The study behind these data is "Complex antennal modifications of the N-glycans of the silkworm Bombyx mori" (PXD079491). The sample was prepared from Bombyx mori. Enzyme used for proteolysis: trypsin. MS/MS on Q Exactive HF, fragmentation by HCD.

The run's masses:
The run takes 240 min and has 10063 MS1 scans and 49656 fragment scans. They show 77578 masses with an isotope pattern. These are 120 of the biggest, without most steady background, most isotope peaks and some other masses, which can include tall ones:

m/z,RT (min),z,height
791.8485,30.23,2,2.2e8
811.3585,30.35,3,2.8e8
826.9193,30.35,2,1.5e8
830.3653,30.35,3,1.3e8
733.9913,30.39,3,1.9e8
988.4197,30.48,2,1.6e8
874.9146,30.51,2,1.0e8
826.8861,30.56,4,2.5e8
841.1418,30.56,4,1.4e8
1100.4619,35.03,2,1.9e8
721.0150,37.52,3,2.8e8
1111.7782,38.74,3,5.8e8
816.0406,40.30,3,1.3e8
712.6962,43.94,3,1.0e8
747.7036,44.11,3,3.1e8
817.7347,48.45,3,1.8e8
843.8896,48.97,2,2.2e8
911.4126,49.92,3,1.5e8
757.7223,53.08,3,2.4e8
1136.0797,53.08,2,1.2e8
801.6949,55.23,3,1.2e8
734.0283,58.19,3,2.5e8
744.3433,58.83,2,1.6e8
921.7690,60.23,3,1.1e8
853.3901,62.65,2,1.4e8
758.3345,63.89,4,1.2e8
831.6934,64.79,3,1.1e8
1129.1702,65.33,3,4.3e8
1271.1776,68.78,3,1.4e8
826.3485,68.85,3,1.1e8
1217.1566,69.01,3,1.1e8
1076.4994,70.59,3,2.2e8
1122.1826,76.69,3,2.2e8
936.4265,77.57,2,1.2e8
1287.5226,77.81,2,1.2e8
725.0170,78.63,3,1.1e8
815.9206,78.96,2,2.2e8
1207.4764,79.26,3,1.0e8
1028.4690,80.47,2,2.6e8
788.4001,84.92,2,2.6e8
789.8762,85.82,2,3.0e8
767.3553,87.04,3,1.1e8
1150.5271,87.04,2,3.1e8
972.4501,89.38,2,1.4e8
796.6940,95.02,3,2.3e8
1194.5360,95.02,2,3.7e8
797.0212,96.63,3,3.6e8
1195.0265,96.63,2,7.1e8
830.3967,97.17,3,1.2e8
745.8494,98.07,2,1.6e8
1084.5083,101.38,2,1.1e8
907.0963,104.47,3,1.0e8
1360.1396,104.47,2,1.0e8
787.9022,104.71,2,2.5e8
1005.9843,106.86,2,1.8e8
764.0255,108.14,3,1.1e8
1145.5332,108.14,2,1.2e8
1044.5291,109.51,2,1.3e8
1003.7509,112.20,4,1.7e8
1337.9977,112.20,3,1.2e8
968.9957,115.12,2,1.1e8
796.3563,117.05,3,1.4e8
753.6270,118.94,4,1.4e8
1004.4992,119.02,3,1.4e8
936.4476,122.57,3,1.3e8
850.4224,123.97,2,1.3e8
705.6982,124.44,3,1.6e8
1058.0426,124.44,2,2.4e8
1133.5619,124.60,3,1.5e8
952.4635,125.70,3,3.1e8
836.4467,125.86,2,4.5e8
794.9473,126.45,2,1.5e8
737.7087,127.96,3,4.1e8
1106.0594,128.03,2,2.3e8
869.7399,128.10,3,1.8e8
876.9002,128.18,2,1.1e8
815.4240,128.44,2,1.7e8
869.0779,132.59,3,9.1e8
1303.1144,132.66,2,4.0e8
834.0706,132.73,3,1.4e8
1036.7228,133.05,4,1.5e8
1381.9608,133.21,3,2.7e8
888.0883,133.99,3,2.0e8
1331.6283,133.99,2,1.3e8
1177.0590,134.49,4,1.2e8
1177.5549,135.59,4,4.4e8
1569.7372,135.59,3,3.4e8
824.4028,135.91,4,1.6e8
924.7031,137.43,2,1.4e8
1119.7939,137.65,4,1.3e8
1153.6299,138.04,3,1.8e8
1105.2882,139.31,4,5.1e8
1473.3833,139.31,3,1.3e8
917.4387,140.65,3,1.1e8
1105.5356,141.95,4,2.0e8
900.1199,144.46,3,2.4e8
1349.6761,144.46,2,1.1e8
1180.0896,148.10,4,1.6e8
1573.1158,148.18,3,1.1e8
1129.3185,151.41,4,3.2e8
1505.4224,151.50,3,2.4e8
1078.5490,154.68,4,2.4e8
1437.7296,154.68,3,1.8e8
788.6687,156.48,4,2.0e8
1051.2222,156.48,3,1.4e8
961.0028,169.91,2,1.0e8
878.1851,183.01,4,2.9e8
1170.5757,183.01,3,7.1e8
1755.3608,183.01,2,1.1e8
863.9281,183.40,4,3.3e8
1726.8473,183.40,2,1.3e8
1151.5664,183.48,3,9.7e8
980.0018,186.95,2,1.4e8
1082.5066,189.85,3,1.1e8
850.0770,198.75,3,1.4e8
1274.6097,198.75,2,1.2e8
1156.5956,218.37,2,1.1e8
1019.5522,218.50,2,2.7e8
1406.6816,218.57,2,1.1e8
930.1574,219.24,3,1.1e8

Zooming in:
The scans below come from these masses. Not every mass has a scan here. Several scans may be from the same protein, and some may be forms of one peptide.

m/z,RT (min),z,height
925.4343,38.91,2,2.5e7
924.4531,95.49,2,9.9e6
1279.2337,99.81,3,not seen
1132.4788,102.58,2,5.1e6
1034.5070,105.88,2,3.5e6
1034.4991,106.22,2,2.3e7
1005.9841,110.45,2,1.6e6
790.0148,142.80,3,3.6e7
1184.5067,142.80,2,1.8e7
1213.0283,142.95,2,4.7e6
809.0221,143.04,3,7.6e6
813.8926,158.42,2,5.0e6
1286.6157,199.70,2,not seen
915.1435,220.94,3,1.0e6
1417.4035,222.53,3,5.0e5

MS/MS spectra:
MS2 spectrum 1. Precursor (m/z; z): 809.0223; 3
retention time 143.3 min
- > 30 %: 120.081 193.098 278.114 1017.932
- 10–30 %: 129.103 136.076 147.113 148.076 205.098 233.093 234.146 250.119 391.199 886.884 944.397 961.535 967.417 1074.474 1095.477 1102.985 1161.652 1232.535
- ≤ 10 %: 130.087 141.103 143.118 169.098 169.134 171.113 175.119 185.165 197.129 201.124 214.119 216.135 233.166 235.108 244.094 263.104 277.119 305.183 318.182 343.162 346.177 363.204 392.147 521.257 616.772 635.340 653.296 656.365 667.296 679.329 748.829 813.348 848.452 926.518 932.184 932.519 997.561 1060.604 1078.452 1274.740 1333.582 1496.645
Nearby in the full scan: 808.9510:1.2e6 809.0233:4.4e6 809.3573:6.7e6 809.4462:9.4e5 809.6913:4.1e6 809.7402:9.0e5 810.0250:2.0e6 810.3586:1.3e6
Likeliest peptide: (+57.02)-YGLFDFEYTHQC(+57.02)QGTSEASK (likely)
Protein: Actin-depolymerizing factor 1 (100101180, Q1HPP5), if the peptide is right
Explained peaks:
y1 147.113
y2 234.146
y3 305.183
y5 521.257
y7 679.329
y9 967.417
y10 1095.477
y11 1232.535
y11++ 616.772
y12 1333.582
y12++ 667.296
y13 1496.645
y13++ 748.829
y14++ 813.348
y15++ 886.884
y16++ 944.397
y17++ 1017.932
y18++ 1074.474
y19++ 1102.985
b2 278.114
b3 391.199
b5 653.296
y1-H2O 129.103
y1-NH3 130.087
y2-H2O 216.135
y10-NH3 1078.452
a1 193.098
a2 250.119
a3 363.204
internal GL-CO 143.118
internal GL 171.113
internal FD-CO 235.108
internal FD 263.104
internal FE 277.119
internal GLF 318.182
internal DFE 392.147
F immonium 120.081
Y immonium 136.076

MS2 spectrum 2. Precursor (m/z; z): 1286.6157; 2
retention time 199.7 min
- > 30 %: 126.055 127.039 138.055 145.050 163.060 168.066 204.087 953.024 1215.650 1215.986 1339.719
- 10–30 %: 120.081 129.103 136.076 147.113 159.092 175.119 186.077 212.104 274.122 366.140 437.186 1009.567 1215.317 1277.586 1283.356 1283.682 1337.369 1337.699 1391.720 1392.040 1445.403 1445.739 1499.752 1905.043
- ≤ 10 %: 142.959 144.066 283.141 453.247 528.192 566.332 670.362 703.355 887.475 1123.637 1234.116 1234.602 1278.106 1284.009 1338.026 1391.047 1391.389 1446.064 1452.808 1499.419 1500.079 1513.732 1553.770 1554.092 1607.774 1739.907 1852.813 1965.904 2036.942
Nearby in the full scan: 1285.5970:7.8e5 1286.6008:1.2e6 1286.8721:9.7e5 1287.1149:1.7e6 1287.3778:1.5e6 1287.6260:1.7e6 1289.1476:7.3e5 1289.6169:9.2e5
Likeliest peptide: LC(+57.02)YVALHFEQEMATAASSSSLEK (possible)
Explained peaks:
y1 147.113
y17 1852.813
y18 1965.904
y19 2036.942
b2 274.122
b3 437.186
y1-H2O 129.103
prec-H2O++ 1277.586
prec-NH3++ 1278.106
F immonium 120.081
Y immonium 136.076

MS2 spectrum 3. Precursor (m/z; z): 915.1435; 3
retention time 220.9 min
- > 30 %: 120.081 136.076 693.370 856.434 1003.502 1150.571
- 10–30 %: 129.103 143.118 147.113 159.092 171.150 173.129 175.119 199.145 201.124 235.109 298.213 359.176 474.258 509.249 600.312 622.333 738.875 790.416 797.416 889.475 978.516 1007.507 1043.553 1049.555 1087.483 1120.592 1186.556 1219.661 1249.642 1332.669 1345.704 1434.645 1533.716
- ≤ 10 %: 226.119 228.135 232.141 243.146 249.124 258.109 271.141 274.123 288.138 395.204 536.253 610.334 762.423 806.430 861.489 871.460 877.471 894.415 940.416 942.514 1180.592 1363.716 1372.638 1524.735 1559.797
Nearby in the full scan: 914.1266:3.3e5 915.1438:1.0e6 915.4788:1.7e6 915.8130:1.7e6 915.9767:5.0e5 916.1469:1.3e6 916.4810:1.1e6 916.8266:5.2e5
Likeliest peptide: VGMAPFYQLLVGSMVFFYAINYGR (confident)
Protein: Mitochondrial ATP synthase F chain (A0A8R2AQH8)
Explained peaks:
y1 175.119
y2 232.141
y3 395.204
y4 509.249
y5 622.333
y6 693.370
y7 856.434
y8 1003.502
y9 1150.571
y10 1249.642
y13 1524.735
b3 288.138
b4 359.176
b8 894.415
b9 1007.507
b10 1120.592
b11 1219.661
b13 1363.716
b13-H2O 1345.704
a2 129.103
internal IN 228.135
internal YA 235.109
internal PFYQ 536.253
internal PFYQLL 762.423
F immonium 120.081
Y immonium 136.076

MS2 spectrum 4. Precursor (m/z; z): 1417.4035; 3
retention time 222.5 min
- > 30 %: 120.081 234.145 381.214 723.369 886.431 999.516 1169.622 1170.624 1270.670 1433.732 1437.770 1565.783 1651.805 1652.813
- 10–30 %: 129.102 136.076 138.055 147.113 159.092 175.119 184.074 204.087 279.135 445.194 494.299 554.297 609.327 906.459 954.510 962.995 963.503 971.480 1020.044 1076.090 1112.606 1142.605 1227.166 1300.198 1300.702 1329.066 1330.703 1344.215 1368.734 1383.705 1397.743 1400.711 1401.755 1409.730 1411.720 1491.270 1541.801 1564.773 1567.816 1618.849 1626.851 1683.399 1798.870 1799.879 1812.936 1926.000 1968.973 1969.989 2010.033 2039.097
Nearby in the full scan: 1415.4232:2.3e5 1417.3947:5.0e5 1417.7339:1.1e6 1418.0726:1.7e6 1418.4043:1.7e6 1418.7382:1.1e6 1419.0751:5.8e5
Likeliest peptide: IDSEIWNIFFGGRYIILLMGLFSMYTGLIYNDIFSK (confident)
Protein: V-type proton ATPase subunit a (A0A8R2R0B6)
Explained peaks:
y1 147.113
y2 234.145
y3 381.214
y4 494.299
y5 609.327
y6 723.369
y7 886.431
y8 999.516
y9 1112.606
y10 1169.622
y11 1270.670
y12 1433.732
y13 1564.773
y14 1651.805
y15 1798.870
y17 1968.973
b4 445.194
b8 971.480
b15++ 906.459
b16++ 962.995
b18++ 1076.090
b22++ 1300.198
y1-H2O 129.102
b24-NH3++ 1400.711
b31-NH3++ 1812.936
prec-NH3+++ 1411.720
F immonium 120.081
Y immonium 136.076
W immonium 159.092
b16++ M+1 963.503
y10 M+1 1170.624
b22++ M+1 1300.702
y13 M+1 1565.783
y14 M+1 1652.813
y15 M+1 1799.879
y17 M+1 1969.989

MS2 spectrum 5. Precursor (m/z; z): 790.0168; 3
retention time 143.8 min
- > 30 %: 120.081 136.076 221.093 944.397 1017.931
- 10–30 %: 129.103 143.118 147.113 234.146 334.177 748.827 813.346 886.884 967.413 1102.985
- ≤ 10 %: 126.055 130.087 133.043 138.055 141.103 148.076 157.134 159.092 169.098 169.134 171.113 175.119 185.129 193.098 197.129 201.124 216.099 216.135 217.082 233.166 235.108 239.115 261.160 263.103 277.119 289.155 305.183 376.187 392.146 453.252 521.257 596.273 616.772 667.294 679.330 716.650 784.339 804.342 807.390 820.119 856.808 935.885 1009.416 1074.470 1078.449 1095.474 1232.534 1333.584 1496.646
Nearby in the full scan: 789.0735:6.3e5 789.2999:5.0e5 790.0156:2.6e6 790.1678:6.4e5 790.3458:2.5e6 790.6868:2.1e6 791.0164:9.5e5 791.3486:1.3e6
Likeliest peptide: YGLFDFEYTHQC(+57.02)QGTSEASK (confident)
Protein: Actin-depolymerizing factor 1 (100101180, Q1HPP5)
Explained peaks:
y1 147.113
y2 234.146
y3 305.183
y5 521.257
y7 679.330
y8 807.390
y9 967.413
y10 1095.474
y11 1232.534
y11++ 616.772
y12 1333.584
y12++ 667.294
y13 1496.646
y13++ 748.827
y14++ 813.346
y15++ 886.884
y16++ 944.397
y17++ 1017.931
y18++ 1074.470
y18+++ 716.650
y19++ 1102.985
b2 221.093
b3 334.177
b5 596.273
y1-H2O 129.103
y1-NH3 130.087
y2-H2O 216.135
y10-NH3 1078.449
y14-H2O++ 804.342
y16-NH3++ 935.885
y17-NH3++ 1009.416
a2 193.098
prec-NH3+++ 784.339
internal GL-CO 143.118
internal GL 171.113
internal SE 217.082
internal LF-CO 233.166
internal FD-CO 235.108
internal TH 239.115
internal LF 261.160
internal FD 263.103
internal FE 277.119
internal LFD 376.187
internal DFE 392.146
F immonium 120.081
C(cam) immonium 133.043
Y immonium 136.076

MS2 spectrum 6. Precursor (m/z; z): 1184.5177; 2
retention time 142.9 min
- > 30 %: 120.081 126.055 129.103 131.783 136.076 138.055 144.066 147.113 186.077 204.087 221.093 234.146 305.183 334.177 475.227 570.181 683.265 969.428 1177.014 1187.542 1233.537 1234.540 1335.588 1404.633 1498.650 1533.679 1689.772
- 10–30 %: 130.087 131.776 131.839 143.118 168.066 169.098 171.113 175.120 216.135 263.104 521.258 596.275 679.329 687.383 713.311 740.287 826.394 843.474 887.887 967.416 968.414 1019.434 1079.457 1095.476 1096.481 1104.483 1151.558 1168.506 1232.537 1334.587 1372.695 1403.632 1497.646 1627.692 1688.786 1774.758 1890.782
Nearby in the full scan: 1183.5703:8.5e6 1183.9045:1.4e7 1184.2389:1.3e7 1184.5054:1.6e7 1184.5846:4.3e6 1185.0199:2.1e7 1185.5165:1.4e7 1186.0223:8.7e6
Same neutral mass as scan 5, in a different charge state. Recurring here: scan 5's y1, y2, y3, y5, y7, y9, y10 and y11.
Likeliest peptide: YGLFDFEYTHQC(+57.02)QGTSEASK (confident)
Protein: Actin-depolymerizing factor 1 (100101180, Q1HPP5)
Explained peaks:
y1 147.113
y2 234.146
y3 305.183
y5 521.258
y7 679.329
y9 967.416
y10 1095.476
y11 1232.537
b2 221.093
b3 334.177
b5 596.275
y1-H2O 129.103
y1-NH3 130.087
y2-H2O 216.135
F immonium 120.081
Y immonium 136.076
y10 M+1 1096.481

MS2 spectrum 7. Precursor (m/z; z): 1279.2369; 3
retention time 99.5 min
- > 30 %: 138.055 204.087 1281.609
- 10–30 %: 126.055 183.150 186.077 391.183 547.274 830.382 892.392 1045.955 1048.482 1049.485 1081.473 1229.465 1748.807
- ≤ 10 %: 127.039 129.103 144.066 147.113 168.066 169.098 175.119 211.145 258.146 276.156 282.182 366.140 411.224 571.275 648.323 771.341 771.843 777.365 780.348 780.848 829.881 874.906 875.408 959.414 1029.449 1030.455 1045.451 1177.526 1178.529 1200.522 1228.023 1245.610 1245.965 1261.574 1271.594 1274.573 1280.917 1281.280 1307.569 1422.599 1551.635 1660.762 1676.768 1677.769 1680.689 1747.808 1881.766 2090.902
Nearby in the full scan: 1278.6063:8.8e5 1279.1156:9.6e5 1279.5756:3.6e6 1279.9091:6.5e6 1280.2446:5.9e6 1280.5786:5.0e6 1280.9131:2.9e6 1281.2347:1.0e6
Likeliest peptide: TENIWDHIC(+57.02)HKEPSPMADNSTGDIANDSYNLYK (possible)
Protein: beta-glucosidase (A0A8R2C7J1), if the peptide is right
Explained peaks:
y1 147.113
y14++ 780.848
b13 1660.762
b14 1747.808
b18++ 1081.473
y1-H2O 129.103
y14-H2O++ 771.843
Likely also present: APETTATGNDASTTGTTVAPIAEEEDEEGVDETGVDEK [z=3] - b2 169.098, y2 276.156, y3 391.183, y5 547.274, b6 571.275, y6 648.323, y7 777.365, y8 892.392, b11 1029.449, y10 1048.482, y11 1177.526, b18 1676.768

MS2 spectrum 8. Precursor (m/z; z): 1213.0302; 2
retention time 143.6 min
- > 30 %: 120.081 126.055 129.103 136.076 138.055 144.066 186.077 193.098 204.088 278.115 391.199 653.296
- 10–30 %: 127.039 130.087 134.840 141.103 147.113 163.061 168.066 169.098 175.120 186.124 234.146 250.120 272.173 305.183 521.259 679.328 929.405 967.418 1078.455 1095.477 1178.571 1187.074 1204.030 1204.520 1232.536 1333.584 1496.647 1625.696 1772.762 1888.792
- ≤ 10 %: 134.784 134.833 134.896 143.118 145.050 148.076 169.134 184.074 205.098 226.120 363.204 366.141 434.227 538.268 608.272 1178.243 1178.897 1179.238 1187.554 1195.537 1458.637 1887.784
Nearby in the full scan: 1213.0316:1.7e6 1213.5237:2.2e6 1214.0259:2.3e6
Relative to scan 5, this peptide measures about 57.02 Da heavier. Recurring here: that scan's y3, y5, y7, y9, y10, y11, y12 and y13. Shifted by that mass: scan 5's b2 to 278.115, b3 to 391.199, b5 to 653.296.
Likeliest peptide: (+57.02)-YGLFDFEYTHQC(+57.02)QGTSEASK (likely)
Protein: Actin-depolymerizing factor 1 (100101180, Q1HPP5), if the peptide is right
Explained peaks:
y1 147.113
y2 234.146
y3 305.183
y4 434.227
y5 521.259
y7 679.328
y9 967.418
y10 1095.477
y11 1232.536
y12 1333.584
y13 1496.647
y14 1625.696
y15 1772.762
y16 1887.784
b2 278.115
b3 391.199
b4 538.268
b5 653.296
b7 929.405
b11 1458.637
y1-H2O 129.103
y1-NH3 130.087
y10-NH3 1078.455
a1 193.098
a2 250.120
a3 363.204
prec-H2O++ 1204.030
prec-NH3++ 1204.520
F immonium 120.081
Y immonium 136.076
y16 M+1 1888.792

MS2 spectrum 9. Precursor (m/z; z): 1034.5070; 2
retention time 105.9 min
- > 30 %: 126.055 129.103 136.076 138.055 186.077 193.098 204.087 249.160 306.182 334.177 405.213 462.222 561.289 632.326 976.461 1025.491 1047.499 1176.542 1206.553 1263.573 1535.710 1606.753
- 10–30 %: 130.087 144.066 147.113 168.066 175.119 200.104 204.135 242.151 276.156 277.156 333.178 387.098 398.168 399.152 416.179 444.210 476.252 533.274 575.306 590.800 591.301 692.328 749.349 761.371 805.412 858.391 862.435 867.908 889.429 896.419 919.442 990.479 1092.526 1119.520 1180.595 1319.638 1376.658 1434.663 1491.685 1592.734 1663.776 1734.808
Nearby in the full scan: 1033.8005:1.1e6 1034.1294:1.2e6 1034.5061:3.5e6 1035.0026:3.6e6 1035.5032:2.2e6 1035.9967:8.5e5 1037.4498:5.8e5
Likeliest peptide: YIQATDLSEASQEAVEE(+57.02)K (possible) / YIQATDLSEASQEAVE(+57.02)EK (unlikely)
The fragments leave the site open.
Protein: Actin-depolymerizing factor 1 (100101180, Q1HPP5), if the peptide is right
Explained peaks (top candidate):
y1 147.113
y2 333.178
y3 462.222
y4 561.289
y5 632.326
y6 761.371
y7 889.429
y8 976.461
y9 1047.499
y10 1176.542
y11 1263.573
y12 1376.658
y13 1491.685
y14 1592.734
y15 1663.776
y16++ 896.419
b2 277.156
b3 405.213
b4 476.252
b6 692.328
b7 805.412
b10 1092.526
b15 1606.753
y1-H2O 129.103
y1-NH3 130.087
y3-H2O 444.210
a2 249.160
prec-H2O++ 1025.491
internal QA 200.104
internal IQ 242.151
internal QATD 416.179
Y immonium 136.076

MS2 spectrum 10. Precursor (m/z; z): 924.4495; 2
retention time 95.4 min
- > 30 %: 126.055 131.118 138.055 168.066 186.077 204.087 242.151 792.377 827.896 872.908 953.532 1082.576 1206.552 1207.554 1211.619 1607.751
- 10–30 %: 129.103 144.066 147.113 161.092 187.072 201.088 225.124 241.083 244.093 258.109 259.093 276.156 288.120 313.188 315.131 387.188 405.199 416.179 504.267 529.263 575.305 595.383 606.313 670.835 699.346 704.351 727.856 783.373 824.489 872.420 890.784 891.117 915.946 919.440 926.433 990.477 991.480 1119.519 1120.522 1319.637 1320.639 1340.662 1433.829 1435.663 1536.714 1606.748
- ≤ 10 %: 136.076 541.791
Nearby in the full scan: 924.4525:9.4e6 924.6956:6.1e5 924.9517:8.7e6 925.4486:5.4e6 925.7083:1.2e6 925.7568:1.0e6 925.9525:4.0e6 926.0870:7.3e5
Likeliest peptide: IQATDLSEASQEAVEEK (confident)
Protein: Actin-depolymerizing factor 1 (100101180, Q1HPP5)
Explained peaks:
y1 147.113
y2 276.156
y3 405.199
y4 504.267
y5 575.305
y6 704.351
y8 919.440
y9 990.477
y10 1119.519
y11 1206.552
y12 1319.637
y15 1606.748
b2 242.151
b3 313.188
b5 529.263
y1-H2O 129.103
y3-H2O 387.188
b2-NH3 225.124
internal ATD 288.120
internal QATD 416.179
y9 M+1 991.480

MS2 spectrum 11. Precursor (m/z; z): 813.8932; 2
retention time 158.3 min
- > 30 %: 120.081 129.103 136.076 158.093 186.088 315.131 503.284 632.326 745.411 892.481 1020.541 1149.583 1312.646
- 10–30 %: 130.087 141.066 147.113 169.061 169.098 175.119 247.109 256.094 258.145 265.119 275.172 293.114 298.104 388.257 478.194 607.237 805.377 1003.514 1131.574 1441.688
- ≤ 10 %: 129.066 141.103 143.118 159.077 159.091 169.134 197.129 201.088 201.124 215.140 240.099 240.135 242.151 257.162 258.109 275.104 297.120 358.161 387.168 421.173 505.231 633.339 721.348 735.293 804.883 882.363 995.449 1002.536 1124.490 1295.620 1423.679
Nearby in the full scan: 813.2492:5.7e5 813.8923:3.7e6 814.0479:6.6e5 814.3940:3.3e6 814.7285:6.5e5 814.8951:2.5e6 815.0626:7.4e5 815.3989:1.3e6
Likeliest peptide: NAEYEQFLEDLQK (confident)
Protein: Actin-depolymerizing factor 1 (100101180, Q1HPP5)
Explained peaks:
y1 147.113
y2 275.172
y3 388.257
y4 503.284
y5 632.326
y6 745.411
y7 892.481
y8 1020.541
y9 1149.583
y10 1312.646
y11 1441.688
y11++ 721.348
b2 186.088
b3 315.131
b4 478.194
b5 607.237
b6 735.293
b7 882.363
b8 995.449
b9 1124.490
y1-H2O 129.103
y1-NH3 130.087
y2-H2O 257.162
y2-NH3 258.145
y8-H2O 1002.536
y8-NH3 1003.514
y9-H2O 1131.574
y10-NH3 1295.620
y11-H2O 1423.679
b2-NH3 169.061
b3-H2O 297.120
b3-NH3 298.104
a2 158.093
prec-H2O++ 804.883
prec-NH3++ 805.377
internal AE 201.088
internal EQ-H2O 240.099
internal LQ 242.151
internal EQ 258.109
internal EY-CO 265.119
internal EY-H2O 275.104
internal EY 293.114
internal LED 358.161
internal YEQ 421.173
internal FLED 505.231
F immonium 120.081
Y immonium 136.076

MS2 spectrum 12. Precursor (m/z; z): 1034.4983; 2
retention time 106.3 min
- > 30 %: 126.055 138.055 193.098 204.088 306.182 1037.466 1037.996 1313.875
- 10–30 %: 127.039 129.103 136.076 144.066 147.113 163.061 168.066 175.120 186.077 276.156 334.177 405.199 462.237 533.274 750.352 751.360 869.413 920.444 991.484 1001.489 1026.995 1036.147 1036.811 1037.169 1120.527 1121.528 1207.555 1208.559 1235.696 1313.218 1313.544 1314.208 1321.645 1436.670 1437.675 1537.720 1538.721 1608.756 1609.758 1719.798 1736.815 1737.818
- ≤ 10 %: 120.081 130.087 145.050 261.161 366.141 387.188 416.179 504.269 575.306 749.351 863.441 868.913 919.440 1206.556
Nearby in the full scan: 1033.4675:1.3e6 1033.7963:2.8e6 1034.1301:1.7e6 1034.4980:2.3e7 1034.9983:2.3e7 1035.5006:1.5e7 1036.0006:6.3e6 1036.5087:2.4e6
Against scan 10, this peptide measures about 220.10 Da heavier. Recurring here: that scan's y1, y2, y3, y4, y5, y8 and y11. Moved by the same mass: that scan's b2 to 462.237 (b3 here), b3 to 533.274 (b4 here), b5 to 749.351 (b6 here).
Likeliest peptide: (+57.02)-YIQATDLSEASQEAVEEK (likely)
Protein: Actin-depolymerizing factor 1 (100101180, Q1HPP5), if the peptide is right
Explained peaks:
y1 147.113
y2 276.156
y3 405.199
y4 504.269
y5 575.306
y8 919.440
y11 1206.556
b2 334.177
b3 462.237
b4 533.274
b6 749.351
y1-H2O 129.103
y1-NH3 130.087
y3-H2O 387.188
a1 193.098
a2 306.182
internal QATD 416.179
Y immonium 136.076

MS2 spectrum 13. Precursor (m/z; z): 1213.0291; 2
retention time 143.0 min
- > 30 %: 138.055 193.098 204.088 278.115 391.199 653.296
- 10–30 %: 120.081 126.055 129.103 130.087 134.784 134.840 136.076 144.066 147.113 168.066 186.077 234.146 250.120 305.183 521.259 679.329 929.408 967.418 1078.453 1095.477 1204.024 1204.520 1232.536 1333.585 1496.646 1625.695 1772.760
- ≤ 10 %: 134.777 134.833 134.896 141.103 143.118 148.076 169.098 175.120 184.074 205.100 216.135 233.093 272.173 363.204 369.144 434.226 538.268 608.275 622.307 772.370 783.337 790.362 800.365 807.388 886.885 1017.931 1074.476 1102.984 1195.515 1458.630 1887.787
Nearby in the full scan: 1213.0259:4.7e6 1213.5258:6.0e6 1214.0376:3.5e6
Compared with scan 5, the neutral mass is about 57.02 Da heavier. The peaks in common include that scan's y10, y11, y12, y13, y15++, y17++, y18++ and y19++. Moved by the same mass: scan 5's b2 to 278.115, b3 to 391.199, b5 to 653.296.
Likeliest peptide: (+57.02)-YGLFDFEYTHQC(+57.02)QGTSEASK (probable)
Protein: Actin-depolymerizing factor 1 (100101180, Q1HPP5)
Explained peaks:
y1 147.113
y2 234.146
y3 305.183
y4 434.226
y5 521.259
y6 622.307
y7 679.329
y8 807.388
y9 967.418
y10 1095.477
y11 1232.536
y12 1333.585
y13 1496.646
y14 1625.695
y15 1772.760
y15++ 886.885
y16 1887.787
y17++ 1017.931
y18++ 1074.476
y19++ 1102.984
b2 278.115
b3 391.199
b4 538.268
b5 653.296
b6 800.365
b7 929.408
b11 1458.630
y1-H2O 129.103
y1-NH3 130.087
y2-H2O 216.135
y8-NH3 790.362
y10-NH3 1078.453
a1 193.098
a2 250.120
a3 363.204
a6 772.370
prec-H2O++ 1204.024
prec-NH3++ 1204.520
F immonium 120.081
Y immonium 136.076

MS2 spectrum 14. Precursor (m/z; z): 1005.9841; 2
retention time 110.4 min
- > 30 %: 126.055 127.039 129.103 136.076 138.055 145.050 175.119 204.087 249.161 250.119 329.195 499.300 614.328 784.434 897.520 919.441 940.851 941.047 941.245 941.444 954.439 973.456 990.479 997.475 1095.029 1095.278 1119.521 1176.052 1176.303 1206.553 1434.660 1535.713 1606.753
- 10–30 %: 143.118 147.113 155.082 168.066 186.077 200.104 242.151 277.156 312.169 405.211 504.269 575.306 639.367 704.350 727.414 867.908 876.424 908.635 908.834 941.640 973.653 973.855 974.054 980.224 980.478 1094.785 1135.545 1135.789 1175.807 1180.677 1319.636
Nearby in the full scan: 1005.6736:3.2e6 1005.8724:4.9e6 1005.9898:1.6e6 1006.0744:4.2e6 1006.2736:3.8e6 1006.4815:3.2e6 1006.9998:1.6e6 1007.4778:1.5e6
Compared with scan 10, this peptide measures about 163.07 Da heavier. Shared peaks include scan 10's y4, y5, y6, y8, y9, y10, y11 and y12. Moved by the same mass: that scan's b2 to 405.211 (b3 here).
Likeliest peptide: YIQATDLSEASQEAVEEK (confident)
Protein: Actin-depolymerizing factor 1 (100101180, Q1HPP5)
Explained peaks:
y1 147.113
y4 504.269
y5 575.306
y6 704.350
y8 919.441
y9 990.479
y10 1119.521
y11 1206.553
y12 1319.636
y13 1434.660
y14 1535.713
y16++ 867.908
b2 277.156
b3 405.211
b15 1606.753
y1-H2O 129.103
y9-NH3 973.456
a2 249.161
prec-NH3++ 997.475
Y immonium 136.076

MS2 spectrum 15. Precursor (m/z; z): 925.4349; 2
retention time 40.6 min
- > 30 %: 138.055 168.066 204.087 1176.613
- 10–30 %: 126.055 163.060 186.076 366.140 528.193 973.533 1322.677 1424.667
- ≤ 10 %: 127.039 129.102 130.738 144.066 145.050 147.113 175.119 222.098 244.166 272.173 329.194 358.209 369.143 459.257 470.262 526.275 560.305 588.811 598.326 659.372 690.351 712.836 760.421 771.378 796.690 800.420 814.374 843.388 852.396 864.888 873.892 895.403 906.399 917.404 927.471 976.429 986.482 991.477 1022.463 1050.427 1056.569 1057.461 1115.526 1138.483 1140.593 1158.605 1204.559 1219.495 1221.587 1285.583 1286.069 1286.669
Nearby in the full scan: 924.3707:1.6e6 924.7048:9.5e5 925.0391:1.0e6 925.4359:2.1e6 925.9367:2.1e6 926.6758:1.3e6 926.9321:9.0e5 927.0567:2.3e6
Likeliest peptide: N(+876.32)VTVTTPGGK (probable)
Protein: gamma-glutamylcyclotransferase (A0A8R2LUS9)
Explained peaks:
y1 147.113
y4 358.209
y5 459.257
y6 560.305
y7 659.372
y8 760.421
y1-H2O 129.102
b6-H2O 598.326
ox HexNAc fragment 138.055
ox HexNAc fragment 144.066
ox HexNAc-2H2O 168.066
ox HexNAc-H2O 186.076
ox HexNAc 204.087
ox HexHexNAc 366.140
ox Hex2HexNAc 528.193
Y1++ 588.811
Y2++ 690.351
Y3++ 771.378
Y4++ 852.396
Y0 973.533
Y1 1176.613
Y1+Fuc 1322.677

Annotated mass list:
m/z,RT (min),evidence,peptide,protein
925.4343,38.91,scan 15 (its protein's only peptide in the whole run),N(+876.32)VTVTTPGGK,gamma-glutamylcyclotransferase (A0A8R2LUS9) (rests on one peptide)
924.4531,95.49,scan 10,IQATDLSEASQEAVEEK,Actin-depolymerizing factor 1 (Q1HPP5)
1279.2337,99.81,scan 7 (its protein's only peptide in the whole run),TENIWDHIC(+57.02)HKEPSPMADNSTGDIANDSYNLYK (uncertain),"beta-glucosidase (A0A8R2C7J1), if the peptide is right (rests on one peptide)"
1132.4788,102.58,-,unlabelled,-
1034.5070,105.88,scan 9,YIQATDLSEASQEAVEE(+57.02)K (only a guess),"Actin-depolymerizing factor 1 (Q1HPP5), if the peptide is right"
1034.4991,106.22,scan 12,(+57.02)-YIQATDLSEASQEAVEEK (uncertain),"Actin-depolymerizing factor 1 (Q1HPP5), if the peptide is right"
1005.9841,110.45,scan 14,YIQATDLSEASQEAVEEK,Actin-depolymerizing factor 1 (Q1HPP5)
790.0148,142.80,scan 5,YGLFDFEYTHQC(+57.02)QGTSEASK,Actin-depolymerizing factor 1 (Q1HPP5)
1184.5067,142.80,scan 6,YGLFDFEYTHQC(+57.02)QGTSEASK,Actin-depolymerizing factor 1 (Q1HPP5)
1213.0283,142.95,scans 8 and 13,(+57.02)-YGLFDFEYTHQC(+57.02)QGTSEASK,Actin-depolymerizing factor 1 (Q1HPP5)
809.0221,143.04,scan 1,(+57.02)-YGLFDFEYTHQC(+57.02)QGTSEASK (uncertain),"Actin-depolymerizing factor 1 (Q1HPP5), if the peptide is right"
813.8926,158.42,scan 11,NAEYEQFLEDLQK,Actin-depolymerizing factor 1 (Q1HPP5)
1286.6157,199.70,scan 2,LC(+57.02)YVALHFEQEMATAASSSSLEK (only a guess),-
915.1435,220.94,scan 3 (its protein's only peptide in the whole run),VGMAPFYQLLVGSMVFFYAINYGR,Mitochondrial ATP synthase F chain (A0A8R2AQH8) (rests on one peptide)
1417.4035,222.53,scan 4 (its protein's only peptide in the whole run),IDSEIWNIFFGGRYIILLMGLFSMYTGLIYNDIFSK,V-type proton ATPase subunit a (A0A8R2R0B6) (rests on one peptide)

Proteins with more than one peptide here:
- Scans 5, 6, 10, 11, 13 and 14: 4 peptides of Actin-depolymerizing factor 1 (100101180, Q1HPP5). These scans cover residues 46-58, 66-85 and 124-141 of its 148 residues. Scans 1, 8, 9 and 12 may belong here too.